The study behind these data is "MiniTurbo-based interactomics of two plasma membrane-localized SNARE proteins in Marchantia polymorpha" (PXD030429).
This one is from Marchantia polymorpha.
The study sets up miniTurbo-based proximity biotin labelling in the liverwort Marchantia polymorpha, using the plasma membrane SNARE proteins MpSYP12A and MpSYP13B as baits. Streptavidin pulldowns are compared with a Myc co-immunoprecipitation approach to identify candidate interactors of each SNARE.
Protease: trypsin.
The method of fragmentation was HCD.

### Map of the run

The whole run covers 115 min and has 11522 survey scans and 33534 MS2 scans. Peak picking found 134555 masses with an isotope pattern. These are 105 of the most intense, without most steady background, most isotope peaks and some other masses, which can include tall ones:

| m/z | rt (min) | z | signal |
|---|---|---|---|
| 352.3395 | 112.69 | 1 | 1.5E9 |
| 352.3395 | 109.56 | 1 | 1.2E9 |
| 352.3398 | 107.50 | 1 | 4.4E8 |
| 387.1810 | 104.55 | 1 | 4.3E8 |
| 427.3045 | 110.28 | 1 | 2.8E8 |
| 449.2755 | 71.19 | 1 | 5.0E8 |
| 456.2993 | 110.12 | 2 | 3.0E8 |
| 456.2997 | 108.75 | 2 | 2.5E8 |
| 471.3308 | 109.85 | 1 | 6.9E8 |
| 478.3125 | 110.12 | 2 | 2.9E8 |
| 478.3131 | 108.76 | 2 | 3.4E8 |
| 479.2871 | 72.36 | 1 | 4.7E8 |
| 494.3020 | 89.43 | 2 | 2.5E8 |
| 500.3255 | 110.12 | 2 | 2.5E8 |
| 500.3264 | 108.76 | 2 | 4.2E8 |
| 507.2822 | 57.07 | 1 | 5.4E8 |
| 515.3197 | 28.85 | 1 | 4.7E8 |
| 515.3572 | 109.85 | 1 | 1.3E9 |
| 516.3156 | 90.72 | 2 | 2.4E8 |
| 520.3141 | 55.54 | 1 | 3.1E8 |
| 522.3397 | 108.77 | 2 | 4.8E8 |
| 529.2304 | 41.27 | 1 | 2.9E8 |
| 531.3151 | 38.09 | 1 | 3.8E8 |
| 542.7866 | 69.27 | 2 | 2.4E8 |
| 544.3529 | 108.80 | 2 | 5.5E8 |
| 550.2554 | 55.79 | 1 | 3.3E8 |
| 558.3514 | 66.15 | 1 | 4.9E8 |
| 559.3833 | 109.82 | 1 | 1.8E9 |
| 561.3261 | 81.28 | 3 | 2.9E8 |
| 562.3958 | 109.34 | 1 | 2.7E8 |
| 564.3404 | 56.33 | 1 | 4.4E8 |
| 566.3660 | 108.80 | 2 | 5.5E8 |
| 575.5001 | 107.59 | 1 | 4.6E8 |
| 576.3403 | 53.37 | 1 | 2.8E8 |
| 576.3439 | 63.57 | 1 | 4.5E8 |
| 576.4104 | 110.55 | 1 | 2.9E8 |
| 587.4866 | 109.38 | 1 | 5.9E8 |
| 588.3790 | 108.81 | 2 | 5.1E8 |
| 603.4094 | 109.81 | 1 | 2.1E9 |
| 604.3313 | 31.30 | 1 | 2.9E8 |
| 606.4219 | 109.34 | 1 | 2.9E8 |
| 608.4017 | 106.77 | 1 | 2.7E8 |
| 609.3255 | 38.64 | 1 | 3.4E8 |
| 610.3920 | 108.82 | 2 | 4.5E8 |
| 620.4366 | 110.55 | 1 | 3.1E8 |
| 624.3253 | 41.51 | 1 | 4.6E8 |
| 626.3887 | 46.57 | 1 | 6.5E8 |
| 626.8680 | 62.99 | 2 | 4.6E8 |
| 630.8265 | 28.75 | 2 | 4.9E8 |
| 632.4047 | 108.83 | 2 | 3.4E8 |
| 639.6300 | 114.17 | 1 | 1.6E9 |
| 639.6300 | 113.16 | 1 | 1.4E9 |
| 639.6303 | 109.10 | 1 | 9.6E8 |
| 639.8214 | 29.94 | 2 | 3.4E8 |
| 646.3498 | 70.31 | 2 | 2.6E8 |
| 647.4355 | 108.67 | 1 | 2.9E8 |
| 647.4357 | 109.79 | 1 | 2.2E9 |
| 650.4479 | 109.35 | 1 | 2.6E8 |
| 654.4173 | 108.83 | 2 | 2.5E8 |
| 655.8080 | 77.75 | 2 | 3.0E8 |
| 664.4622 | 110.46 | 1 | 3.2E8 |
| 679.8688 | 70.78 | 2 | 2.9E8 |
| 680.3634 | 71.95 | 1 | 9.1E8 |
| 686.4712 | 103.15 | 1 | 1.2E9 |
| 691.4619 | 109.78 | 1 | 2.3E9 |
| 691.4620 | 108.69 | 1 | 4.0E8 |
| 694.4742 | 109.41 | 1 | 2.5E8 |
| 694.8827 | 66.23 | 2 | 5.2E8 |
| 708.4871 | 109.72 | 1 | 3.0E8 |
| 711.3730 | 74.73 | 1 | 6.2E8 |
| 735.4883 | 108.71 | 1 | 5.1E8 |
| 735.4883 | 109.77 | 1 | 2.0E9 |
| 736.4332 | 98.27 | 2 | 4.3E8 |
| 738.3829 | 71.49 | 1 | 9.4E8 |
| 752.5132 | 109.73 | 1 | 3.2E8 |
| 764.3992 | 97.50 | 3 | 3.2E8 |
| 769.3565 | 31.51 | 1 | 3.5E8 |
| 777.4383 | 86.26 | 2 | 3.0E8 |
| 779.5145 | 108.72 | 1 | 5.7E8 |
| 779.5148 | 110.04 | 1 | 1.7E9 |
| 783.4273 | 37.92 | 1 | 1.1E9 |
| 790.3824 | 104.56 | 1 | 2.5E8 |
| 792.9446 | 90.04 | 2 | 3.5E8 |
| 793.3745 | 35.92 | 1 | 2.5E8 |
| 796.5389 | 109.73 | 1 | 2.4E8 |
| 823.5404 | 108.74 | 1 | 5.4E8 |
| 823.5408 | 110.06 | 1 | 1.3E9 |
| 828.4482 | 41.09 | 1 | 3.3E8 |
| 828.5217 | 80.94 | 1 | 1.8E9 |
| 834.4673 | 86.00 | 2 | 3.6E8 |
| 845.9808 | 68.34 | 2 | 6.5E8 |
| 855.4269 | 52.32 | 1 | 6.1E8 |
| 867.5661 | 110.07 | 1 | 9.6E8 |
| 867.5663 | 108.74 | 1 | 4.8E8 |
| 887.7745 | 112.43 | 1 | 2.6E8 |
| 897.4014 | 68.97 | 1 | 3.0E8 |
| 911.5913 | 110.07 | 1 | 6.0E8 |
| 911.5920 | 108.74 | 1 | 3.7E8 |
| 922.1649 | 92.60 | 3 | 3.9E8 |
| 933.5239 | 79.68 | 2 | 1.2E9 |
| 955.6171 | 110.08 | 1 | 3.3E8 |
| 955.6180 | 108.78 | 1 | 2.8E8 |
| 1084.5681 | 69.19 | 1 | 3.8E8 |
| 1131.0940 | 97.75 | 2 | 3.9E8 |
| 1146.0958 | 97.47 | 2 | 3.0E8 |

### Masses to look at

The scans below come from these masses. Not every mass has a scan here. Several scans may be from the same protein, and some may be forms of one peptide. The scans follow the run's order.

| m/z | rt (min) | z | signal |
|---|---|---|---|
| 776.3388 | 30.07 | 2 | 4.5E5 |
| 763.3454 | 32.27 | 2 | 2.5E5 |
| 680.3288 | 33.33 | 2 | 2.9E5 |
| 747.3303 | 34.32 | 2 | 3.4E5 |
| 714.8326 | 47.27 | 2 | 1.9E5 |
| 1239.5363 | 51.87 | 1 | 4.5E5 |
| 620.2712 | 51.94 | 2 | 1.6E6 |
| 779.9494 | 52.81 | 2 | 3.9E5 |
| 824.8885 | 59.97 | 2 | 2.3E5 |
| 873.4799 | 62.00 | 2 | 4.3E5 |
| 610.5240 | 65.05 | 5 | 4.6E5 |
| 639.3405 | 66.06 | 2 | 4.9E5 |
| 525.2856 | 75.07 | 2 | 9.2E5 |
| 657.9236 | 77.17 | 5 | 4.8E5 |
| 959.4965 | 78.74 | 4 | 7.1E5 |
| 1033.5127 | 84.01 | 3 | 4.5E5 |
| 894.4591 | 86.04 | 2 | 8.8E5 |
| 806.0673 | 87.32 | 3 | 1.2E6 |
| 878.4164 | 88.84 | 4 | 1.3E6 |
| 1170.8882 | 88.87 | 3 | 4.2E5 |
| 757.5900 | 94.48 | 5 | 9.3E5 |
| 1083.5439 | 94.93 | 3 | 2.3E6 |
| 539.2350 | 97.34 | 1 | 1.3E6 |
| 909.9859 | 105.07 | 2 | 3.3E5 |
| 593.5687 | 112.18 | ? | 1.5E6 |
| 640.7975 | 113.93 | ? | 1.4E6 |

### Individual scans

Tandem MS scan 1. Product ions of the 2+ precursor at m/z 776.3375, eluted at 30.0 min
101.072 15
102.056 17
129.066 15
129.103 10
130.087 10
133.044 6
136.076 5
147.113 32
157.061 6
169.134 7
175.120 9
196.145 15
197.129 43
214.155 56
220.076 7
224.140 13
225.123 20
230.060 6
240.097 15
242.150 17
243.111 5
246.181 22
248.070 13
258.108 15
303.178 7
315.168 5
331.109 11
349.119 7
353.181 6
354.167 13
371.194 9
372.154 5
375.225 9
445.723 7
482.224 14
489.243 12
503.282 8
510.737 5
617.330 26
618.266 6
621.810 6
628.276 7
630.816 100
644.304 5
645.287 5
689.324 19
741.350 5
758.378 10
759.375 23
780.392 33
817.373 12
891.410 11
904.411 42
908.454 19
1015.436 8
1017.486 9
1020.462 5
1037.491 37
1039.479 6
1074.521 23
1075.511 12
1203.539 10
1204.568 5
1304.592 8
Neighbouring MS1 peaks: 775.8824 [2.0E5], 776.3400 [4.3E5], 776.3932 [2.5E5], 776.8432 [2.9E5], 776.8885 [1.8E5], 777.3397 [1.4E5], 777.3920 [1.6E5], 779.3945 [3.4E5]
ID: C[+57.0215]STEGLSQAEGEQR (99%)
From: Plasma membrane ATPase (Mp_3g12390, A0AAF6B024)
Fragment ions:
101.072 15 immonium Q
102.056 17 immonium E
129.066 15 ?
129.103 10 ?
130.087 10 ?
133.044 6 a1
136.076 5 ?
147.113 32 ?
157.061 6 ?
169.134 7 ?
175.120 9 y1
196.145 15 ?
197.129 43 ?
214.155 56 ?
220.076 7 a2
224.140 13 ?
225.123 20 ?
230.060 6 b2-H2O
240.097 15 internal-AEG-H2O
242.150 17 ?
243.111 5 ?
246.181 22 ?
248.070 13 b2
258.108 15 internal-AEG
303.178 7 y2
315.168 5 ?
331.109 11 b3-H2O
349.119 7 b3
353.181 6 ?
354.167 13 ?
371.194 9 ?
372.154 5 ?
375.225 9 ?
445.723 7 ?
482.224 14 ?
489.243 12 y4
503.282 8 ?
510.737 5 ?
617.330 26 ?
618.266 6 ?
621.810 6 ?
628.276 7 ?
630.816 100 ?
644.304 5 y12-NH3^2
645.287 5 ?
689.324 19 y6
741.350 5 ?
758.378 10 ?
759.375 23 ?
780.392 33 ?
817.373 12 y7
891.410 11 ?
904.411 42 y8
908.454 19 ?
1015.436 8 ?
1017.486 9 y9
1020.462 5 ?
1037.491 37 ?
1039.479 6 ?
1074.521 23 y10
1075.511 12 ?
1203.539 10 ?
1204.568 5 ?
1304.592 8 y12

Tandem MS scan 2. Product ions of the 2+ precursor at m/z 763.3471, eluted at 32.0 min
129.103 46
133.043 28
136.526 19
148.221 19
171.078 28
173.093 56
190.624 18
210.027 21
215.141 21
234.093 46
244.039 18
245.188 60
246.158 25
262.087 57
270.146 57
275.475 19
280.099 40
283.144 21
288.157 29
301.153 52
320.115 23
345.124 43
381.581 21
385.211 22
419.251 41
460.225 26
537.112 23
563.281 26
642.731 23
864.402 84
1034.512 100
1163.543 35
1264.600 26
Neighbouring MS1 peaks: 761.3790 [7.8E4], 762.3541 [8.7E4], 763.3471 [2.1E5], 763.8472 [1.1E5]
ID: C[+57.0215]TTEGLTTTEGEAR (90%)
From: a variant or close relative of Plasma membrane ATPase (Mp_3g12390, A0AAF6B024)
Fragment ions:
129.103 46 ?
133.043 28 a1
136.526 19 ?
148.221 19 ?
171.078 28 ?
173.093 56 ?
190.624 18 ?
210.027 21 ?
215.141 21 ?
234.093 46 a2
244.039 18 ?
245.188 60 ?
246.158 25 y2
262.087 57 b2
270.146 57 ?
275.475 19 ?
280.099 40 ?
283.144 21 ?
288.157 29 ?
301.153 52 ?
320.115 23 ?
345.124 43 b3-H2O
381.581 21 ?
385.211 22 ?
419.251 41 ?
460.225 26 ?
537.112 23 ?
563.281 26 ?
642.731 23 ?
864.402 84 y8
1034.512 100 y10
1163.543 35 y11
1264.600 26 y12

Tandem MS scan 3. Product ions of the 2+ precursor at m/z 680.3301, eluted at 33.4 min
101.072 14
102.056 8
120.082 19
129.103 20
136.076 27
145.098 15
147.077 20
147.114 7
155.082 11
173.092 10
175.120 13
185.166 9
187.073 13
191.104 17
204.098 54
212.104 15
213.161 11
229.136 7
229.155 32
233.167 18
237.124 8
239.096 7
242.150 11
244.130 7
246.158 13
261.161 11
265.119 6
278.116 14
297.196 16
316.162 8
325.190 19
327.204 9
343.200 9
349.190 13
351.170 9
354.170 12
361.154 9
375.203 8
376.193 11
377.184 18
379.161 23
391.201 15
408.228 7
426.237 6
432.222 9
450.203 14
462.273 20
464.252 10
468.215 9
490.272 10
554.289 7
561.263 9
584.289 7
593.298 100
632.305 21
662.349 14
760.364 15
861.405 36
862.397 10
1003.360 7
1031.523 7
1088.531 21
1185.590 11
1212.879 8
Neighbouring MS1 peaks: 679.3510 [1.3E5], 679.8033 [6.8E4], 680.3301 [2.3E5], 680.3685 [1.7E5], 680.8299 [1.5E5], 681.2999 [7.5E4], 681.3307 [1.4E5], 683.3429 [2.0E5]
ID: SSPGGLTQAEGEAR (99%)
From: a variant or close relative of Plasma membrane ATPase (Mp_3g12390, A0AAF6B024)
Fragment ions:
101.072 14 immonium Q
102.056 8 immonium E
120.082 19 ?
129.103 20 ?
136.076 27 ?
145.098 15 ?
147.077 20 a2
147.114 7 ?
155.082 11 ?
173.092 10 ?
175.120 13 y1
185.166 9 ?
187.073 13 ?
191.104 17 ?
204.098 54 ?
212.104 15 internal-PGG
213.161 11 ?
229.136 7 ?
229.155 32 ?
233.167 18 ?
237.124 8 ?
239.096 7 ?
242.150 11 ?
244.130 7 a3
246.158 13 y2
261.161 11 ?
265.119 6 ?
278.116 14 ?
297.196 16 ?
316.162 8 ?
325.190 19 internal-PGGL
327.204 9 ?
343.200 9 internal-LTQ
349.190 13 ?
351.170 9 ?
354.170 12 ?
361.154 9 ?
375.203 8 y3
376.193 11 ?
377.184 18 ?
379.161 23 ?
391.201 15 ?
408.228 7 ?
426.237 6 internal-PGGLT
432.222 9 y4
450.203 14 ?
462.273 20 ?
464.252 10 ?
468.215 9 ?
490.272 10 ?
554.289 7 ?
561.263 9 y5
584.289 7 y12-H2O^2
593.298 100 y12^2
632.305 21 y6
662.349 14 ?
760.364 15 y7
861.405 36 y8
862.397 10 ?
1003.360 7 ?
1031.523 7 y10
1088.531 21 y11
1185.590 11 y12
1212.879 8 ?

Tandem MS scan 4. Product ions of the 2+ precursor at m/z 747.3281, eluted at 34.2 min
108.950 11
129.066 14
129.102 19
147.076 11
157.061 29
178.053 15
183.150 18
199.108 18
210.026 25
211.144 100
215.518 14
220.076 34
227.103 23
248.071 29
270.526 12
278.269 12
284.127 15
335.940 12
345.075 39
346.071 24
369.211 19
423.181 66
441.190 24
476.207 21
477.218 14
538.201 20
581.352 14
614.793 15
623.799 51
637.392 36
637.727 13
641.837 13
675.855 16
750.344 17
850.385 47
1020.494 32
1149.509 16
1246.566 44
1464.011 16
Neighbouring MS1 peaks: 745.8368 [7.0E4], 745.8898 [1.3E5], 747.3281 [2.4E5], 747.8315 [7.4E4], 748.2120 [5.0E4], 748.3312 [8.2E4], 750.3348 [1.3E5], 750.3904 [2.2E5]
ID: C[+57.0215]SPEGLTSTEGEAR (60%)
From: a variant or close relative of Plasma membrane ATPase (Mp_3g12390, A0AAF6B024), if the peptide is right
Fragment ions:
108.950 11 ?
129.066 14 ?
129.102 19 ?
147.076 11 ?
157.061 29 ?
178.053 15 ?
183.150 18 ?
199.108 18 ?
210.026 25 ?
211.144 100 ?
215.518 14 ?
220.076 34 a2
227.103 23 ?
248.071 29 b2
270.526 12 ?
278.269 12 ?
284.127 15 internal-PEG
335.940 12 ?
345.075 39 ?
346.071 24 ?
369.211 19 ?
423.181 66 ?
441.190 24 ?
476.207 21 ?
477.218 14 ?
538.201 20 ?
581.352 14 ?
614.793 15 y12-H2O^2
623.799 51 y12^2
637.392 36 ?
637.727 13 ?
641.837 13 ?
675.855 16 ?
750.344 17 ?
850.385 47 y8
1020.494 32 y10
1149.509 16 ?
1246.566 44 ?
1464.011 16 ?

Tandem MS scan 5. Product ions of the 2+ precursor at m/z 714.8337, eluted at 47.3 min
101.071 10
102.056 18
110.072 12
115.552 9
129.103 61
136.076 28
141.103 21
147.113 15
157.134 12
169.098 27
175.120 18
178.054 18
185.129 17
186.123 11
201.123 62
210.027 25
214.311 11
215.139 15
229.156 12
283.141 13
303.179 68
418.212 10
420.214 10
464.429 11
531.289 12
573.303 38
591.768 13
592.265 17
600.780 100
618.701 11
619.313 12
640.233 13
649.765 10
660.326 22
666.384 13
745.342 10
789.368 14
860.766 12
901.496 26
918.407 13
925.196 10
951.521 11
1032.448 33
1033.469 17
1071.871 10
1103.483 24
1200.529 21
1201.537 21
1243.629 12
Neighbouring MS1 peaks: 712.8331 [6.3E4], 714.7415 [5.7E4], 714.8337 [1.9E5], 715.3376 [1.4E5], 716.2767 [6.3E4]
ID: DLPANEEELDQR (99%)
From: Proton pump-interactor 1 (AXG93_4280s1100, A0A176WN40)
Fragment ions:
101.071 10 immonium Q
102.056 18 immonium E
110.072 12 ?
115.552 9 ?
129.103 61 ?
136.076 28 ?
141.103 21 internal-PA-CO
147.113 15 ?
157.134 12 ?
169.098 27 internal-PA
175.120 18 y1
178.054 18 ?
185.129 17 ?
186.123 11 ?
201.123 62 a2
210.027 25 ?
214.311 11 ?
215.139 15 ?
229.156 12 ?
283.141 13 ?
303.179 68 y2
418.212 10 y3
420.214 10 ?
464.429 11 ?
531.289 12 y4
573.303 38 ?
591.768 13 y10-H2O^2
592.265 17 y10-NH3^2
600.780 100 y10^2
618.701 11 ?
619.313 12 ?
640.233 13 ?
649.765 10 ?
660.326 22 y5
666.384 13 ?
745.342 10 ?
789.368 14 y6
860.766 12 ?
901.496 26 ?
918.407 13 y7
925.196 10 ?
951.521 11 ?
1032.448 33 y8
1033.469 17 ?
1071.871 10 ?
1103.483 24 y9
1200.529 21 y10
1201.537 21 y10 13C
1243.629 12 ?

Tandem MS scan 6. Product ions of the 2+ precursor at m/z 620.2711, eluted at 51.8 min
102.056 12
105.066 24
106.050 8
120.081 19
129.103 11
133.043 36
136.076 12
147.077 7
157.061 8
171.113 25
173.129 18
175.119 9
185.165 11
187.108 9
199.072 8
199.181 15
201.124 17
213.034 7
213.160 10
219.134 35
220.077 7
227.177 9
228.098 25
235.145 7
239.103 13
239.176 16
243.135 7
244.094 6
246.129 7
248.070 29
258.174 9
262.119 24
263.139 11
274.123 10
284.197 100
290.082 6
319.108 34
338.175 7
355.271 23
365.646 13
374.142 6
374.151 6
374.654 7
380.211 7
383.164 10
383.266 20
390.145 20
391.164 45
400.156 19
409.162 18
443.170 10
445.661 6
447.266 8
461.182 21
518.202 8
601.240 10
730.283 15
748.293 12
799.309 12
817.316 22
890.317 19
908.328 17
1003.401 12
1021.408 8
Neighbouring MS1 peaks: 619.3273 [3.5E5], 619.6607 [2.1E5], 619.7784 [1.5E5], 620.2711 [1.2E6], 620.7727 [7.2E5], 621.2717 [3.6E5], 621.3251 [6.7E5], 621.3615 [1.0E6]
ID: SC[+57.0215]AAAGTEC[+57.0215]LIS (99%)
From: Trypsin (P00761, Sus scrofa), a common contaminant
Fragment ions:
102.056 12 immonium E
105.066 24 ?
106.050 8 y1
120.081 19 ?
129.103 11 ?
133.043 36 immonium C(cam)
136.076 12 ?
147.077 7 ?
157.061 8 ?
171.113 25 ?
173.129 18 ?
175.119 9 ?
185.165 11 ?
187.108 9 ?
199.072 8 ?
199.181 15 ?
201.124 17 y2-H2O
213.034 7 ?
213.160 10 ?
219.134 35 y2
220.077 7 a2
227.177 9 ?
228.098 25 ?
235.145 7 ?
239.103 13 ?
239.176 16 ?
243.135 7 ?
244.094 6 ?
246.129 7 ?
248.070 29 b2
258.174 9 ?
262.119 24 ?
263.139 11 ?
274.123 10 ?
284.197 100 ?
290.082 6 ?
319.108 34 b3
338.175 7 ?
355.271 23 ?
365.646 13 ?
374.142 6 ?
374.151 6 internal-C[+57.0215]AAA
374.654 7 ?
380.211 7 ?
383.164 10 ?
383.266 20 ?
390.145 20 b4
391.164 45 ?
400.156 19 ?
409.162 18 ?
443.170 10 b5-H2O
445.661 6 ?
447.266 8 ?
461.182 21 b5
518.202 8 b6
601.240 10 b7-H2O
730.283 15 b8-H2O
748.293 12 b8
799.309 12 ?
817.316 22 ?
890.317 19 b9-H2O
908.328 17 b9
1003.401 12 b10-H2O
1021.408 8 b10

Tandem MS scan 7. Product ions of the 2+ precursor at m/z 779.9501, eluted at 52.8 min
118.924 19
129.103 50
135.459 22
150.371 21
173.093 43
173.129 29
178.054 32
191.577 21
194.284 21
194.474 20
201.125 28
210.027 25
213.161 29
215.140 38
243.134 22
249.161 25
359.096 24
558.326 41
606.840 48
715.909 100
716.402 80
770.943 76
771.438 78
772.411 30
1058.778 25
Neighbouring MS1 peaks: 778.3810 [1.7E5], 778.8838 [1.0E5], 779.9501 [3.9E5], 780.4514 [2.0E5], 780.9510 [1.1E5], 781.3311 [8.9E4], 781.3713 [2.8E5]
ID: none found

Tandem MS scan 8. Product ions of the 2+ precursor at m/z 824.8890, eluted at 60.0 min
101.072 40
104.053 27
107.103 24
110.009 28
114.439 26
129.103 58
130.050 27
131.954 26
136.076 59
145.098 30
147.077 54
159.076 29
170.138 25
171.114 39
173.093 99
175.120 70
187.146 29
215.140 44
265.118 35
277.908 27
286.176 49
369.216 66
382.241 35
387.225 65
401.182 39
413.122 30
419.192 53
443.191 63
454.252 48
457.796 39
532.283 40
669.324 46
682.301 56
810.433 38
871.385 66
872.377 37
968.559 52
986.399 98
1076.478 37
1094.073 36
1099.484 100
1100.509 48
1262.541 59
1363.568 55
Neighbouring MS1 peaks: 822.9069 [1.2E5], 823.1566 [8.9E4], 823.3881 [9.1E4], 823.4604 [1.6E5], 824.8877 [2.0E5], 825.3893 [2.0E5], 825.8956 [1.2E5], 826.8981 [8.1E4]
ID: TAITYIDSDGNWHR (99%)
From: Plasma membrane ATPase (Mp_3g12390, A0AAF6B024)
Fragment ions:
101.072 40 ?
104.053 27 ?
107.103 24 ?
110.009 28 ?
114.439 26 ?
129.103 58 ?
130.050 27 ?
131.954 26 ?
136.076 59 immonium Y
145.098 30 a2
147.077 54 ?
159.076 29 ?
170.138 25 ?
171.114 39 ?
173.093 99 b2
175.120 70 y1
187.146 29 internal-IT-CO
215.140 44 internal-IT
265.118 35 internal-TY
277.908 27 ?
286.176 49 b3
369.216 66 b4-H2O
382.241 35 ?
387.225 65 b4
401.182 39 ?
413.122 30 ?
419.192 53 ?
443.191 63 ?
454.252 48 ?
457.796 39 ?
532.283 40 b5-H2O
669.324 46 y5
682.301 56 y11^2
810.433 38 ?
871.385 66 y7
872.377 37 ?
968.559 52 ?
986.399 98 y8
1076.478 37 ?
1094.073 36 ?
1099.484 100 y9
1100.509 48 ?
1262.541 59 y10
1363.568 55 ?

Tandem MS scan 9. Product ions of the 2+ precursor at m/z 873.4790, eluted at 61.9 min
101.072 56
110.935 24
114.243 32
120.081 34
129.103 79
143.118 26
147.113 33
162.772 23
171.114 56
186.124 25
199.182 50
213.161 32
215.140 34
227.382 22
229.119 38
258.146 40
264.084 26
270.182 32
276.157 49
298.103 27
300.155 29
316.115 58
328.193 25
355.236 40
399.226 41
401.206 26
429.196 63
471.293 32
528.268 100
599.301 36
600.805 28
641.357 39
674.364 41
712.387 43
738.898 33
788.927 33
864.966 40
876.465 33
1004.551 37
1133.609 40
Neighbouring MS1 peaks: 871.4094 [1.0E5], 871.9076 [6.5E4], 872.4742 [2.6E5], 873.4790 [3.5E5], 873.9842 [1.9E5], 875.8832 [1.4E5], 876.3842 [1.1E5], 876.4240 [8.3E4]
ID: VAVETLEKTDTALVEK (99%)
From: transketolase (AXG93_3340s1130, A0A176VV86)
Fragment ions:
101.072 56 ?
110.935 24 ?
114.243 32 ?
120.081 34 ?
129.103 79 y1-H2O
143.118 26 a2
147.113 33 y1
162.772 23 ?
171.114 56 b2
186.124 25 ?
199.182 50 ?
213.161 32 ?
215.140 34 ?
227.382 22 ?
229.119 38 ?
258.146 40 y2-H2O
264.084 26 ?
270.182 32 b3
276.157 49 y2
298.103 27 ?
300.155 29 internal-AVE
316.115 58 ?
328.193 25 ?
355.236 40 ?
399.226 41 b4
401.206 26 internal-AVET
429.196 63 ?
471.293 32 ?
528.268 100 ?
599.301 36 ?
600.805 28 ?
641.357 39 ?
674.364 41 ?
712.387 43 ?
738.898 33 y13^2
788.927 33 ?
864.966 40 prec-NH3^2
876.465 33 y8
1004.551 37 ?
1133.609 40 y10

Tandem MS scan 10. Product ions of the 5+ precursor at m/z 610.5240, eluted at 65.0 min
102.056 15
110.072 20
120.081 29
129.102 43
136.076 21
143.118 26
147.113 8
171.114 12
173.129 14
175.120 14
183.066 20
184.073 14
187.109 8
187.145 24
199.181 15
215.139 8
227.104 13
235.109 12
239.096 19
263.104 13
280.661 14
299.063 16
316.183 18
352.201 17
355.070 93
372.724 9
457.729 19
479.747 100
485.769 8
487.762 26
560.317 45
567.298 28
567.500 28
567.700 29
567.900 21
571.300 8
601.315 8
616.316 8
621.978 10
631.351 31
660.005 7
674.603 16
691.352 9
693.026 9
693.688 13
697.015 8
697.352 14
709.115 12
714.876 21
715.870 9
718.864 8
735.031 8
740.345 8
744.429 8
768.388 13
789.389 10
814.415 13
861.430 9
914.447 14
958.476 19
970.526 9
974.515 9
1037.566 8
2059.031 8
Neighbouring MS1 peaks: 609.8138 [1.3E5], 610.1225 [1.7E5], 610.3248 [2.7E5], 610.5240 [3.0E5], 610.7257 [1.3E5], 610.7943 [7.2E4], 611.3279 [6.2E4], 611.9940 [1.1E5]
ID: TLHGLDKPGTSAEAENLKDVPELAGEAKR selected as M+2 (90%)
From: Plasma membrane ATPase (Mp_3g12390, A0AAF6B024)
Fragment ions:
102.056 15 immonium E
110.072 20 immonium H
120.081 29 ?
129.102 43 ?
136.076 21 ?
143.118 26 ?
147.113 8 ?
171.114 12 ?
173.129 14 ?
175.120 14 y1
183.066 20 ?
184.073 14 ?
187.109 8 ?
187.145 24 a2
199.181 15 ?
215.139 8 b2
227.104 13 ?
235.109 12 ?
239.096 19 ?
263.104 13 ?
280.661 14 y5^2
299.063 16 ?
316.183 18 y6^2
352.201 17 b3
355.070 93 ?
372.724 9 y7^2
457.729 19 ?
479.747 100 ?
485.769 8 y9^2
487.762 26 ?
560.317 45 y5
567.298 28 y27^5
567.500 28 y27^5 13C
567.700 29 y27^5 13C2
567.900 21 y27^5 13C3
571.300 8 ?
601.315 8 ?
616.316 8 ?
621.978 10 ?
631.351 31 y6
660.005 7 b19^3
674.603 16 ?
691.352 9 ?
693.026 9 b20^3
693.688 13 ?
697.015 8 ?
697.352 14 ?
709.115 12 ?
714.876 21 ?
715.870 9 ?
718.864 8 ?
735.031 8 ?
740.345 8 ?
744.429 8 y7
768.388 13 b22^3
789.389 10 ?
814.415 13 ?
861.430 9 ?
914.447 14 ?
958.476 19 ?
970.526 9 y9
974.515 9 ?
1037.566 8 ?
2059.031 8 b20-H2O

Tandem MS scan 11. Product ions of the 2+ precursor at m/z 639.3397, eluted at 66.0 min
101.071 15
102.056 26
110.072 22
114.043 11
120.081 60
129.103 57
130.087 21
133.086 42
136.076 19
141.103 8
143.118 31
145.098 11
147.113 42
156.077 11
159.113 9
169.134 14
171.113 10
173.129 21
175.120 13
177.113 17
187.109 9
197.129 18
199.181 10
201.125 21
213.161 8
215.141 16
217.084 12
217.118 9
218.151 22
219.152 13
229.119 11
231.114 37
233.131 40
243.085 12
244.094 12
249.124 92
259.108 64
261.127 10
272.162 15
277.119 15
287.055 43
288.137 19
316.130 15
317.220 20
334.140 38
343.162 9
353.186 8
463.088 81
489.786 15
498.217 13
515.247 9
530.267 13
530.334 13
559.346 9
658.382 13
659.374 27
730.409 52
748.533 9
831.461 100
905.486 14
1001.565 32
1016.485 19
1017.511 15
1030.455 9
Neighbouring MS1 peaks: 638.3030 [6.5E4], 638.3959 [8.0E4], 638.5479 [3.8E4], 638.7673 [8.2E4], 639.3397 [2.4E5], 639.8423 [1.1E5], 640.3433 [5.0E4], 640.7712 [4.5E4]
ID: EFGLTAENVVAK (99%)
From: transketolase (AXG93_3340s1130, A0A176VV86)
Fragment ions:
101.071 15 ?
102.056 26 a1
110.072 22 ?
114.043 11 ?
120.081 60 immonium F
129.103 57 y1-H2O
130.087 21 y1-NH3
133.086 42 ?
136.076 19 ?
141.103 8 ?
143.118 31 internal-GL-CO
145.098 11 ?
147.113 42 y1
156.077 11 ?
159.113 9 ?
169.134 14 ?
171.113 10 internal-GL
173.129 21 ?
175.120 13 ?
177.113 17 ?
187.109 9 ?
197.129 18 internal-LT-H2O
199.181 10 ?
201.125 21 y2-NH3
213.161 8 ?
215.141 16 internal-LT
217.084 12 ?
217.118 9 ?
218.151 22 y2
219.152 13 ?
229.119 11 ?
231.114 37 ?
233.131 40 ?
243.085 12 ?
244.094 12 internal-EN
249.124 92 a2
259.108 64 b2-H2O
261.127 10 ?
272.162 15 internal-GLT
277.119 15 b2
287.055 43 ?
288.137 19 ?
316.130 15 b3-H2O
317.220 20 y3
334.140 38 b3
343.162 9 internal-ENV
353.186 8 ?
463.088 81 ?
489.786 15 ?
498.217 13 ?
515.247 9 ?
530.267 13 b5-H2O
530.334 13 y5
559.346 9 ?
658.382 13 ?
659.374 27 y6
730.409 52 y7
748.533 9 ?
831.461 100 y8
905.486 14 ?
1001.565 32 y10
1016.485 19 ?
1017.511 15 ?
1030.455 9 ?

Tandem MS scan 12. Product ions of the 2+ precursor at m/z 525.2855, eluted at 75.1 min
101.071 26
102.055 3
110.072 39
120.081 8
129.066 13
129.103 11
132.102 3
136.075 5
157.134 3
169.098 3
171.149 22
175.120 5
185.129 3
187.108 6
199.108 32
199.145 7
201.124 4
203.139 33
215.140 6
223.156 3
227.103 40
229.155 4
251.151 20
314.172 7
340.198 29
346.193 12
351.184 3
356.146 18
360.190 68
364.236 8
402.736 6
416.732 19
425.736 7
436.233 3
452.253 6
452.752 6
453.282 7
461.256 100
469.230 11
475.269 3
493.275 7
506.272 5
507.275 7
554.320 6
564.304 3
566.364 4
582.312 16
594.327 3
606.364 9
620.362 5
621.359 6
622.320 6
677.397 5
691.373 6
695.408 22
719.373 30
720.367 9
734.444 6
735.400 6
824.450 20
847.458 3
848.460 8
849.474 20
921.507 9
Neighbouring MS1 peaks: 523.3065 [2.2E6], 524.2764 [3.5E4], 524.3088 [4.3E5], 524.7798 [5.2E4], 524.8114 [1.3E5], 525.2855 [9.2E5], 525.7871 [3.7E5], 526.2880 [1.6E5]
ID: GAPEEILHLA (99%)
From: Plasma membrane ATPase (Mp_3g12390, A0AAF6B024)
Fragment ions:
101.071 26 a2
102.055 3 immonium E
110.072 39 immonium H
120.081 8 ?
129.066 13 b2
129.103 11 ?
132.102 3 ?
136.075 5 ?
157.134 3 ?
169.098 3 ?
171.149 22 ?
175.120 5 ?
185.129 3 y2-H2O
187.108 6 ?
199.108 32 ?
199.145 7 ?
201.124 4 ?
203.139 33 y2
215.140 6 ?
223.156 3 ?
227.103 40 ?
229.155 4 ?
251.151 20 ?
314.172 7 ?
340.198 29 y3
346.193 12 ?
351.184 3 ?
356.146 18 internal-PEE
360.190 68 ?
364.236 8 internal-ILH
402.736 6 ?
416.732 19 ?
425.736 7 ?
436.233 3 ?
452.253 6 y8-H2O^2
452.752 6 y8-H2O^2 13C
453.282 7 y4
461.256 100 y8^2
469.230 11 internal-PEEI
475.269 3 ?
493.275 7 internal-EILH
506.272 5 ?
507.275 7 ?
554.320 6 ?
564.304 3 ?
566.364 4 y5
582.312 16 internal-PEEIL
594.327 3 ?
606.364 9 ?
620.362 5 ?
621.359 6 ?
622.320 6 ?
677.397 5 y6-H2O
691.373 6 ?
695.408 22 y6
719.373 30 internal-PEEILH
720.367 9 ?
734.444 6 ?
735.400 6 ?
824.450 20 y7
847.458 3 ?
848.460 8 ?
849.474 20 ?
921.507 9 y8

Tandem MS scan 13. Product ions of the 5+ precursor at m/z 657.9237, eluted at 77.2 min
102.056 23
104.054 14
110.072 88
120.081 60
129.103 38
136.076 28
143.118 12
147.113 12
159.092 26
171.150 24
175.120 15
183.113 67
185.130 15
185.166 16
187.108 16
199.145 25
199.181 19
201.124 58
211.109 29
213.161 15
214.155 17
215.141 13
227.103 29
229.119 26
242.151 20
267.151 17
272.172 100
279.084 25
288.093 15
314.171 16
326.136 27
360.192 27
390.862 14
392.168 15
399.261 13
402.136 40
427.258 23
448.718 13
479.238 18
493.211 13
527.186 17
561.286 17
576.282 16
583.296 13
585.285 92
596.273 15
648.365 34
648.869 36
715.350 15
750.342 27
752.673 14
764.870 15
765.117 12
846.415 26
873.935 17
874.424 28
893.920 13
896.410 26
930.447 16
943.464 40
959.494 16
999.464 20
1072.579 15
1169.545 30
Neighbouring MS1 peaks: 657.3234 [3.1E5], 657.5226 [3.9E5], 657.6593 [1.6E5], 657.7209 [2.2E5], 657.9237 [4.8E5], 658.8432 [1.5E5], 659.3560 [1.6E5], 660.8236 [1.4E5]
ID: EVDATRQNLGWEHPPFHVPEEVSAHWSK selected as M+3 (60%)
From: transketolase (AXG93_3340s1130, A0A176VV86), if the peptide is right
Fragment ions:
102.056 23 a1
104.054 14 ?
110.072 88 immonium H
120.081 60 immonium F
129.103 38 y1-H2O
136.076 28 ?
143.118 12 ?
147.113 12 y1
159.092 26 immonium W
171.150 24 ?
175.120 15 ?
183.113 67 ?
185.130 15 ?
185.166 16 ?
187.108 16 ?
199.145 25 ?
199.181 19 ?
201.124 58 a2
211.109 29 b2-H2O
213.161 15 ?
214.155 17 ?
215.141 13 ?
227.103 29 ?
229.119 26 b2
242.151 20 ?
267.151 17 ?
272.172 100 ?
279.084 25 ?
288.093 15 ?
314.171 16 ?
326.136 27 b3-H2O
360.192 27 ?
390.862 14 ?
392.168 15 ?
399.261 13 ?
402.136 40 ?
427.258 23 ?
448.718 13 b8-H2O^2
479.238 18 internal-HPPF
493.211 13 ?
527.186 17 ?
561.286 17 ?
576.282 16 y10-H2O^2
583.296 13 ?
585.285 92 y10^2
596.273 15 ?
648.365 34 ?
648.869 36 ?
715.350 15 y6
750.342 27 ?
752.673 14 ?
764.870 15 ?
765.117 12 ?
846.415 26 ?
873.935 17 y15^2
874.424 28 ?
893.920 13 ?
896.410 26 ?
930.447 16 b16-H2O^2
943.464 40 y8
959.494 16 ?
999.464 20 b17-NH3^2
1072.579 15 ?
1169.545 30 ?

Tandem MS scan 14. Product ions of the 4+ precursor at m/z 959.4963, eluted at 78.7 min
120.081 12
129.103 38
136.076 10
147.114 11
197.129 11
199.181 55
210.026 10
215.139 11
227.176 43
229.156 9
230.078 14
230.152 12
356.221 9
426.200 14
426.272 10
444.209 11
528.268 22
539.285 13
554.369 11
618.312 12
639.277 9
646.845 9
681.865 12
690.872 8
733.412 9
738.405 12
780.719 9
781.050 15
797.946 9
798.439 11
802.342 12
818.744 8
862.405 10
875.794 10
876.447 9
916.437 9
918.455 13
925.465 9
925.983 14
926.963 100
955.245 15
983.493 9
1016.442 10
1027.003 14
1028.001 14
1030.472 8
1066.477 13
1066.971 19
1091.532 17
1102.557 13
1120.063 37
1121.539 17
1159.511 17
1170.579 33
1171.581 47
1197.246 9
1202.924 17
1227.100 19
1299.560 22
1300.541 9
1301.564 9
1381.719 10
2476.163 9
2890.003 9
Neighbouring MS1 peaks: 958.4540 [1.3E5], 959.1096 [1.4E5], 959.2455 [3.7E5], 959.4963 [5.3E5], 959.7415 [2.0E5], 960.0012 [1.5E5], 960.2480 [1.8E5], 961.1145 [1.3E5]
ID: LLEGDPLKIDQSALTGESLPVTKKPGDEVYSGSTC[+57.0215]K selected as M+2 (90%)
From: Plasma membrane ATPase (Mp_3g12390, A0AAF6B024)
Fragment ions:
120.081 12 ?
129.103 38 y1-H2O
136.076 10 immonium Y
147.114 11 y1
197.129 11 internal-PV
199.181 55 a2
210.026 10 ?
215.139 11 internal-LT
227.176 43 b2
229.156 9 ?
230.078 14 ?
230.152 12 internal-TK
356.221 9 b3
426.200 14 ?
426.272 10 internal-PVTK
444.209 11 internal-IDQS
528.268 22 b5
539.285 13 b10-NH3^2
554.369 11 internal-PVTKK
618.312 12 y17^3
639.277 9 y6
646.845 9 b12-NH3^2
681.865 12 b13-H2O^2
690.872 8 b13^2
733.412 9 ?
738.405 12 b7
780.719 9 y22^3
781.050 15 y22^3 13C
797.946 9 b15^2
798.439 11 ?
802.342 12 y7
818.744 8 ?
862.405 10 ?
875.794 10 ?
876.447 9 ?
916.437 9 ?
918.455 13 y17-NH3^2
925.465 9 b18-H2O^2
925.983 14 b18-NH3^2
926.963 100 y17^2
955.245 15 ?
983.493 9 y18^2
1016.442 10 ?
1027.003 14 y19^2
1028.001 14 ?
1030.472 8 y9
1066.477 13 ?
1066.971 19 ?
1091.532 17 y20^2
1102.557 13 y31^3
1120.063 37 y21^2
1121.539 17 ?
1159.511 17 ?
1170.579 33 y22^2
1171.581 47 ?
1197.246 9 ?
1202.924 17 y34^3
1227.100 19 y23^2
1299.560 22 y12
1300.541 9 ?
1301.564 9 ?
1381.719 10 ?
2476.163 9 ?
2890.003 9 ?

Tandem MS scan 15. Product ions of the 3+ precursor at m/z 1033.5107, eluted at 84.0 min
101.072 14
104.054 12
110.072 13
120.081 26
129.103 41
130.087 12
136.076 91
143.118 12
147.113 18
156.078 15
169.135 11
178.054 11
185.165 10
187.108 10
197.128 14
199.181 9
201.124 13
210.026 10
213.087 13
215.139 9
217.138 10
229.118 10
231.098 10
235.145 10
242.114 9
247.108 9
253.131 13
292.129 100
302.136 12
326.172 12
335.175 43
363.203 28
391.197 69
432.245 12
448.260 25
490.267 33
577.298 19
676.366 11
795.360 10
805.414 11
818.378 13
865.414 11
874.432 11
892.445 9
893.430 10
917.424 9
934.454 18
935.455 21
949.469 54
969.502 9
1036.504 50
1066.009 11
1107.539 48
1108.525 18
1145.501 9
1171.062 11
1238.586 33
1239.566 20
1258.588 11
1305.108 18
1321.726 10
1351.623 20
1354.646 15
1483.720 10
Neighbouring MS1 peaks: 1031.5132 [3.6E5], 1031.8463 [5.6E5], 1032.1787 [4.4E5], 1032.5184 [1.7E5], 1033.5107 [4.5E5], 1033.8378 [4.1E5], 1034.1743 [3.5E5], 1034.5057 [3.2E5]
ID: GAYVVSDNSSSNKPDLIIMASGSEVEIGMK (99%)
From: transketolase (AXG93_3340s1130, A0A176VV86)
Fragment ions:
101.072 14 a2
104.054 12 immonium M
110.072 13 ?
120.081 26 ?
129.103 41 y1-H2O
130.087 12 y1-NH3
136.076 91 immonium Y
143.118 12 ?
147.113 18 y1
156.078 15 ?
169.135 11 ?
178.054 11 ?
185.165 10 ?
187.108 10 internal-VS
197.128 14 ?
199.181 9 ?
201.124 13 internal-DL-CO
210.026 10 ?
213.087 13 internal-PD
215.139 9 ?
217.138 10 ?
229.118 10 internal-DL
231.098 10 ?
235.145 10 ?
242.114 9 ?
247.108 9 ?
253.131 13 ?
292.129 100 b3
302.136 12 internal-VSD
326.172 12 internal-PDL
335.175 43 y3
363.203 28 a4
391.197 69 b4
432.245 12 ?
448.260 25 y4
490.267 33 b5
577.298 19 b6
676.366 11 y6
795.360 10 ?
805.414 11 y7
818.378 13 ?
865.414 11 ?
874.432 11 b17^2
892.445 9 y8
893.430 10 ?
917.424 9 ?
934.454 18 ?
935.455 21 ?
949.469 54 y9
969.502 9 ?
1036.504 50 y10
1066.009 11 ?
1107.539 48 y11
1108.525 18 ?
1145.501 9 ?
1171.062 11 ?
1238.586 33 y12
1239.566 20 ?
1258.588 11 ?
1305.108 18 ?
1321.726 10 ?
1351.623 20 ?
1354.646 15 ?
1483.720 10 ?

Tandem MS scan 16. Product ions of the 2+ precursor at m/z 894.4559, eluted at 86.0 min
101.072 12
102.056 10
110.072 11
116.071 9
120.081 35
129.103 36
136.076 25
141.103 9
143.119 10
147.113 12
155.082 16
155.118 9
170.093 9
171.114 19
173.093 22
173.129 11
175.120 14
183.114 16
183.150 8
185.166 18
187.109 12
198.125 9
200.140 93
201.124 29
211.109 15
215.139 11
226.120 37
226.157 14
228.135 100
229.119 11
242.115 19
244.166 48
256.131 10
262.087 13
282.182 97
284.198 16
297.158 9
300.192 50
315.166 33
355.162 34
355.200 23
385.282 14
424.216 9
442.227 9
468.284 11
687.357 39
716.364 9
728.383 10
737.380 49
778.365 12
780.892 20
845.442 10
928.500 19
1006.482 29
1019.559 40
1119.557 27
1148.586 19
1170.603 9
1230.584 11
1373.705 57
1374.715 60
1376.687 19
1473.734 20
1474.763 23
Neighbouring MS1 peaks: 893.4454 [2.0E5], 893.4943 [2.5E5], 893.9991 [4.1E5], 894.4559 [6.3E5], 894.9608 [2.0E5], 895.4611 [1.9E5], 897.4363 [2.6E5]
ID: NISPGSLLLDEEFEPK (99%)
From: Protein kinase domain-containing protein (AXG93_1629s1070, A0A176WDN2)
Fragment ions:
101.072 12 ?
102.056 10 immonium E
110.072 11 ?
116.071 9 ?
120.081 35 immonium F
129.103 36 y1-H2O
136.076 25 ?
141.103 9 ?
143.119 10 ?
147.113 12 y1
155.082 16 ?
155.118 9 ?
170.093 9 ?
171.114 19 ?
173.093 22 ?
173.129 11 ?
175.120 14 ?
183.114 16 ?
183.150 8 ?
185.166 18 ?
187.109 12 ?
198.125 9 ?
200.140 93 a2
201.124 29 ?
211.109 15 b2-NH3
215.139 11 ?
226.120 37 ?
226.157 14 y2-H2O
228.135 100 b2
229.119 11 ?
242.115 19 internal-SPG
244.166 48 y2
256.131 10 ?
262.087 13 ?
282.182 97 ?
284.198 16 ?
297.158 9 b3-H2O
300.192 50 ?
315.166 33 b3
355.162 34 ?
355.200 23 y3-H2O
385.282 14 ?
424.216 9 ?
442.227 9 ?
468.284 11 internal-PGSLL
687.357 39 ?
716.364 9 ?
728.383 10 y13-H2O^2
737.380 49 y13^2
778.365 12 y6
780.892 20 y14^2
845.442 10 ?
928.500 19 ?
1006.482 29 y8
1019.559 40 ?
1119.557 27 y9
1148.586 19 ?
1170.603 9 ?
1230.584 11 ?
1373.705 57 ?
1374.715 60 ?
1376.687 19 y12
1473.734 20 y13
1474.763 23 ?

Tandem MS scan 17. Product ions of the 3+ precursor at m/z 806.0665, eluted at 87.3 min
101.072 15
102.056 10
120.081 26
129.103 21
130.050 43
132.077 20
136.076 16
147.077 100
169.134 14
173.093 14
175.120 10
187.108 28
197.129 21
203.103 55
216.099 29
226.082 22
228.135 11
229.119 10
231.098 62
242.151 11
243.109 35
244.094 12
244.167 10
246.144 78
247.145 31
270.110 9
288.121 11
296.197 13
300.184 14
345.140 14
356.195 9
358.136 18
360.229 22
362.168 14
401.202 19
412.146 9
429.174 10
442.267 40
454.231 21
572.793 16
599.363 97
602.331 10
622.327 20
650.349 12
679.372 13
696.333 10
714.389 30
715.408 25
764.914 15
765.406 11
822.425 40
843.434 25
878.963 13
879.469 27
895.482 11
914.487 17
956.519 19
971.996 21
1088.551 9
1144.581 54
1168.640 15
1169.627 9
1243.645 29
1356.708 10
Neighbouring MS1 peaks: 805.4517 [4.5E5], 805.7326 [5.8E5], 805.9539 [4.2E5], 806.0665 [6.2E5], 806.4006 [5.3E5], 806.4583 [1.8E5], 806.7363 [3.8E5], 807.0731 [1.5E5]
ID: TENQDAIDTAIVGMLEDPKQAR selected as M+1 (99%)
From: Plasma membrane ATPase (Mp_3g12390, A0AAF6B024)
Fragment ions:
101.072 15 immonium Q
102.056 10 immonium E
120.081 26 ?
129.103 21 ?
130.050 43 ?
132.077 20 ?
136.076 16 ?
147.077 100 ?
169.134 14 ?
173.093 14 ?
175.120 10 y1
187.108 28 ?
197.129 21 ?
203.103 55 a2
216.099 29 ?
226.082 22 ?
228.135 11 ?
229.119 10 ?
231.098 62 b2
242.151 11 ?
243.109 35 ?
244.094 12 ?
244.167 10 ?
246.144 78 ?
247.145 31 ?
270.110 9 internal-DTA-H2O
288.121 11 internal-DTA
296.197 13 ?
300.184 14 y5^2
345.140 14 b3
356.195 9 ?
358.136 18 internal-NQD
360.229 22 ?
362.168 14 ?
401.202 19 internal-AIDT
412.146 9 ?
429.174 10 internal-NQDA
442.267 40 ?
454.231 21 ?
572.793 16 y10^2
599.363 97 y5
602.331 10 ?
622.327 20 y11^2
650.349 12 ?
679.372 13 ?
696.333 10 ?
714.389 30 y6
715.408 25 ?
764.914 15 y14^2
765.406 11 ?
822.425 40 y15^2
843.434 25 y7
878.963 13 y16^2
879.469 27 y16^2 13C
895.482 11 ?
914.487 17 y17^2
956.519 19 y8
971.996 21 y18^2
1088.551 9 ?
1144.581 54 y10
1168.640 15 ?
1169.627 9 ?
1243.645 29 y11
1356.708 10 ?

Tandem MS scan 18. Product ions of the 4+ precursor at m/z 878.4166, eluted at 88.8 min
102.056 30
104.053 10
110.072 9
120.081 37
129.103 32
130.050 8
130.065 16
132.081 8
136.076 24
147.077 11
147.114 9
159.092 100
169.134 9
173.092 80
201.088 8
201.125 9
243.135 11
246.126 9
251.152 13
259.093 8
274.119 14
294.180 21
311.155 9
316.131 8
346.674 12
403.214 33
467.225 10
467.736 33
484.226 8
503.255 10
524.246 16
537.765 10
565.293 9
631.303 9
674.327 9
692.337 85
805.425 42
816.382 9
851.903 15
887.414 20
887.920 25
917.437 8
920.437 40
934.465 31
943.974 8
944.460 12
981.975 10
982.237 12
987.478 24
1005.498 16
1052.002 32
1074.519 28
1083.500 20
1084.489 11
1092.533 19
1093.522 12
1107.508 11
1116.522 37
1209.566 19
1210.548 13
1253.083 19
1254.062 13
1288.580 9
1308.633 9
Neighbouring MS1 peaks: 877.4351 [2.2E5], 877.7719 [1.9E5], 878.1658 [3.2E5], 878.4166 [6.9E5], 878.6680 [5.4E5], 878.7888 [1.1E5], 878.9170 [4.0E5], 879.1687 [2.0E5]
ID: HLTDGPALEASWEESLAAYEQKYPEEAAEFK selected as M+1 (99%)
From: transketolase (AXG93_3340s1130, A0A176VV86)
Fragment ions:
102.056 30 immonium E
104.053 10 ?
110.072 9 immonium H
120.081 37 immonium F
129.103 32 y1-H2O
130.050 8 ?
130.065 16 ?
132.081 8 ?
136.076 24 immonium Y
147.077 11 ?
147.114 9 y1
159.092 100 immonium W
169.134 9 ?
173.092 80 internal-EA-CO
201.088 8 internal-EA
201.125 9 internal-SL
243.135 11 internal-LE
246.126 9 internal-SW-CO
251.152 13 b2
259.093 8 internal-EE
274.119 14 internal-SW
294.180 21 y2
311.155 9 b6^2
316.131 8 internal-WE
346.674 12 b7^2
403.214 33 b8^2
467.225 10 b4
467.736 33 b9^2
484.226 8 ?
503.255 10 b10^2
524.246 16 b5
537.765 10 b11-H2O^2
565.293 9 y5
631.303 9 ?
674.327 9 b7-H2O
692.337 85 b7
805.425 42 b8
816.382 9 y13^2
851.903 15 y14^2
887.414 20 y15^2
887.920 25 y15^2 13C
917.437 8 ?
920.437 40 y8
934.465 31 b9
943.974 8 y16^2
944.460 12 ?
981.975 10 ?
982.237 12 ?
987.478 24 y17^2
1005.498 16 b10
1052.002 32 y18^2
1074.519 28 b11-H2O
1083.500 20 y9
1084.489 11 ?
1092.533 19 b11
1093.522 12 ?
1107.508 11 y19-H2O^2
1116.522 37 y19^2
1209.566 19 y20^2
1210.548 13 ?
1253.083 19 y21^2
1254.062 13 ?
1288.580 9 y22^2
1308.633 9 ?

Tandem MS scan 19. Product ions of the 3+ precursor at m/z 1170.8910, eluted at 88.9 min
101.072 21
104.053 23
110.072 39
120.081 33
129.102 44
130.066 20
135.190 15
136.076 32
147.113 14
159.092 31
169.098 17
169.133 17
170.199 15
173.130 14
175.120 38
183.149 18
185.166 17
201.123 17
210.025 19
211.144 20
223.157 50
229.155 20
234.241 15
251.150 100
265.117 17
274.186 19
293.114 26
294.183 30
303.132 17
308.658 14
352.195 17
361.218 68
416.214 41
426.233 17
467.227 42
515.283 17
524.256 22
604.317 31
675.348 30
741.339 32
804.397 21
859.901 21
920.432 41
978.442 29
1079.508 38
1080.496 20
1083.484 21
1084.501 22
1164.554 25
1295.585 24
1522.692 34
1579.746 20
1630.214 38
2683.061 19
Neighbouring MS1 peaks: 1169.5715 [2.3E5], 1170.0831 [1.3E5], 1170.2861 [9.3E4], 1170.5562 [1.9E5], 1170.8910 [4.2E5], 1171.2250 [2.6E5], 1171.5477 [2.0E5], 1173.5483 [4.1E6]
ID: HLTDGPALEASWEESLAAYEQKYPEEAAEFK selected as M+1 (90%)
From: transketolase (AXG93_3340s1130, A0A176VV86)
Fragment ions:
101.072 21 immonium Q
104.053 23 ?
110.072 39 immonium H
120.081 33 immonium F
129.102 44 y1-H2O
130.066 20 ?
135.190 15 ?
136.076 32 immonium Y
147.113 14 y1
159.092 31 immonium W
169.098 17 ?
169.133 17 ?
170.199 15 ?
173.130 14 ?
175.120 38 ?
183.149 18 ?
185.166 17 ?
201.123 17 ?
210.025 19 ?
211.144 20 ?
223.157 50 a2
229.155 20 ?
234.241 15 ?
251.150 100 b2
265.117 17 ?
274.186 19 ?
293.114 26 ?
294.183 30 y2
303.132 17 ?
308.658 14 ?
352.195 17 b3
361.218 68 ?
416.214 41 ?
426.233 17 ?
467.227 42 b4
515.283 17 ?
524.256 22 b5
604.317 31 ?
675.348 30 ?
741.339 32 ?
804.397 21 ?
859.901 21 b16-H2O^2
920.432 41 y8
978.442 29 ?
1079.508 38 ?
1080.496 20 ?
1083.484 21 y9
1084.501 22 ?
1164.554 25 prec-H2O^3
1295.585 24 b23^2
1522.692 34 ?
1579.746 20 y28^2
1630.214 38 ?
2683.061 19 ?

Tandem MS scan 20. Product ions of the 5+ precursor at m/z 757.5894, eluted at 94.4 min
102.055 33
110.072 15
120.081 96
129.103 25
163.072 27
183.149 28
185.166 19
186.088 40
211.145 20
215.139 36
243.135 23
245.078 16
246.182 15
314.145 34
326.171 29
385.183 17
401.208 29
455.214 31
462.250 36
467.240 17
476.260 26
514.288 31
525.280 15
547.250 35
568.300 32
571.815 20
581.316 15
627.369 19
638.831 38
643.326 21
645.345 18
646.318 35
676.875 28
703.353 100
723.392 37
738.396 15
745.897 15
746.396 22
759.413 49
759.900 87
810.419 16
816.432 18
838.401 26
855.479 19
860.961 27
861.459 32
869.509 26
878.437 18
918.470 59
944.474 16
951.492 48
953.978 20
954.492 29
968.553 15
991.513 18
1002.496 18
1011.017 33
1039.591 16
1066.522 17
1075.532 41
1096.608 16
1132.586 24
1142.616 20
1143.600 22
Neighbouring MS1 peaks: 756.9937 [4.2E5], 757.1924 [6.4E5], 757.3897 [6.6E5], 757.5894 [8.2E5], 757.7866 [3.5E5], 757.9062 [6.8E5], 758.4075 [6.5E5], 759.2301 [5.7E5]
ID: HKDESIAGLPIDELIENADGFAGVFPEHKYEIVK selected as M+3 (90%)
From: a variant or close relative of Plasma membrane ATPase (Mp_3g12390, A0AAF6B024)
Fragment ions:
102.055 33 immonium E
110.072 15 immonium H
120.081 96 immonium F
129.103 25 y1-H2O
163.072 27 ?
183.149 28 internal-LP-CO
185.166 19 ?
186.088 40 internal-NA
211.145 20 internal-LP
215.139 36 internal-EL-CO
243.135 23 internal-EL
245.078 16 internal-DE
246.182 15 y2
314.145 34 ?
326.171 29 internal-PID
385.183 17 ?
401.208 29 ?
455.214 31 internal-PIDE
462.250 36 ?
467.240 17 b9-H2O^2
476.260 26 ?
514.288 31 y8-H2O^2
525.280 15 ?
547.250 35 ?
568.300 32 internal-PIDEL
571.815 20 y9^2
581.316 15 b11^2
627.369 19 ?
638.831 38 b12^2
643.326 21 ?
645.345 18 y10^2
646.318 35 ?
676.875 28 ?
703.353 100 b13^2
723.392 37 y12^2
738.396 15 ?
745.897 15 ?
746.396 22 ?
759.413 49 ?
759.900 87 b14^2
810.419 16 ?
816.432 18 b15^2
838.401 26 b8
855.479 19 ?
860.961 27 y15^2
861.459 32 y15^2 13C
869.509 26 ?
878.437 18 ?
918.470 59 y16^2
944.474 16 ?
951.492 48 b9
953.978 20 y17^2
954.492 29 ?
968.553 15 ?
991.513 18 ?
1002.496 18 y18-NH3^2
1011.017 33 y18^2
1039.591 16 ?
1066.522 17 y19-H2O^2
1075.532 41 y19^2
1096.608 16 ?
1132.586 24 ?
1142.616 20 y9
1143.600 22 b11-H2O

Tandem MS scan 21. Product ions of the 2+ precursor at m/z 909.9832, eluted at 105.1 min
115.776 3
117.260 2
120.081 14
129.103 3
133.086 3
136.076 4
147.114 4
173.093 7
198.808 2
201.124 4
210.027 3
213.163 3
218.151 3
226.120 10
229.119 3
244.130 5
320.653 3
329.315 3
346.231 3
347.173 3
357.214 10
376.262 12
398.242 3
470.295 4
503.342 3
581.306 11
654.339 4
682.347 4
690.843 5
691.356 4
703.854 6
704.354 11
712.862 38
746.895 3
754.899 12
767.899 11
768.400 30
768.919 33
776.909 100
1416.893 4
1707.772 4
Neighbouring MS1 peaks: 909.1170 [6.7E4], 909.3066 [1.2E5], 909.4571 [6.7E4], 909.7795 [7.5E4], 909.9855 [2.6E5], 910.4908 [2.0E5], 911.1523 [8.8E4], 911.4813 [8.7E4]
ID: no peptide assigned

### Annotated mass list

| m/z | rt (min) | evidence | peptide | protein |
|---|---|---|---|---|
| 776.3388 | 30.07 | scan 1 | C[+57.0215]STEGLSQAEGEQR | Plasma membrane ATPase (A0AAF6B024) |
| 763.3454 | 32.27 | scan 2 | C[+57.0215]TTEGLTTTEGEAR | a variant or close relative of Plasma membrane ATPase (A0AAF6B024) |
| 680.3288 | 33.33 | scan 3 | SSPGGLTQAEGEAR | a variant or close relative of Plasma membrane ATPase (A0AAF6B024) |
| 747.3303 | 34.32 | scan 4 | C[+57.0215]SPEGLTSTEGEAR (uncertain) | a variant or close relative of Plasma membrane ATPase (A0AAF6B024), if the peptide is right |
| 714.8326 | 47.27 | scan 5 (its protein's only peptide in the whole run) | DLPANEEELDQR | Proton pump-interactor 1 (A0A176WN40) (rests on one peptide) |
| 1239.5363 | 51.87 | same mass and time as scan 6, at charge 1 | SC[+57.0215]AAAGTEC[+57.0215]LIS | Trypsin (P00761) of Sus scrofa, a contaminant |
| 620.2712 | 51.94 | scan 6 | SC[+57.0215]AAAGTEC[+57.0215]LIS | Trypsin (P00761) of Sus scrofa, a contaminant |
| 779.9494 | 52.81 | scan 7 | unassigned | - |
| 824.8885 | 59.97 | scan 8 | TAITYIDSDGNWHR | Plasma membrane ATPase (A0AAF6B024) |
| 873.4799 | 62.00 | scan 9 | VAVETLEKTDTALVEK | transketolase (A0A176VV86) |
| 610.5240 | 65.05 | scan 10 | TLHGLDKPGTSAEAENLKDVPELAGEAKR selected as M+2 | Plasma membrane ATPase (A0AAF6B024) |
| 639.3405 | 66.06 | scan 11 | EFGLTAENVVAK | transketolase (A0A176VV86) |
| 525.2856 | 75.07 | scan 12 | GAPEEILHLA | Plasma membrane ATPase (A0AAF6B024) |
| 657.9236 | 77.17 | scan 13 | EVDATRQNLGWEHPPFHVPEEVSAHWSK selected as M+3 (uncertain) | transketolase (A0A176VV86), if the peptide is right |
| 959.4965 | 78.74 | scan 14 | LLEGDPLKIDQSALTGESLPVTKKPGDEVYSGSTC[+57.0215]K selected as M+2 | Plasma membrane ATPase (A0AAF6B024) |
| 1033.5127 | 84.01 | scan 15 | GAYVVSDNSSSNKPDLIIMASGSEVEIGMK | transketolase (A0A176VV86) |
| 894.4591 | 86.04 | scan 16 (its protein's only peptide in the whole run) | NISPGSLLLDEEFEPK | Protein kinase domain-containing protein (A0A176WDN2) (rests on one peptide) |
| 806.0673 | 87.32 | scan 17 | TENQDAIDTAIVGMLEDPKQAR selected as M+1 | Plasma membrane ATPase (A0AAF6B024) |
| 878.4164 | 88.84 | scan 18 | HLTDGPALEASWEESLAAYEQKYPEEAAEFK selected as M+1 | transketolase (A0A176VV86) |
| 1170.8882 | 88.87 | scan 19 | HLTDGPALEASWEESLAAYEQKYPEEAAEFK selected as M+1 | transketolase (A0A176VV86) |
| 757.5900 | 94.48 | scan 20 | HKDESIAGLPIDELIENADGFAGVFPEHKYEIVK selected as M+3 | a variant or close relative of Plasma membrane ATPase (A0AAF6B024) |
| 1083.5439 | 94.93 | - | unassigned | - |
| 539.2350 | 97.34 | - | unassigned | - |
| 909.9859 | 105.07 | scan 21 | unassigned | - |
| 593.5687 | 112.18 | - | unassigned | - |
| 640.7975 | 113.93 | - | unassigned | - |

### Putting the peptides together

- Scans 1, 2, 3, 8, 10, 12, 14, 17 and 20: 9 peptides of Plasma membrane ATPase (Mp_3g12390, A0AAF6B024) or of its close relatives. Scan 4 may belong here too.
- Scans 9, 11, 15, 18 and 19: 4 peptides of transketolase (AXG93_3340s1130, A0A176VV86). These scans cover residues 204-219, 512-542, 751-780 and 861-872 of its 877 residues. Scan 13 may belong here too.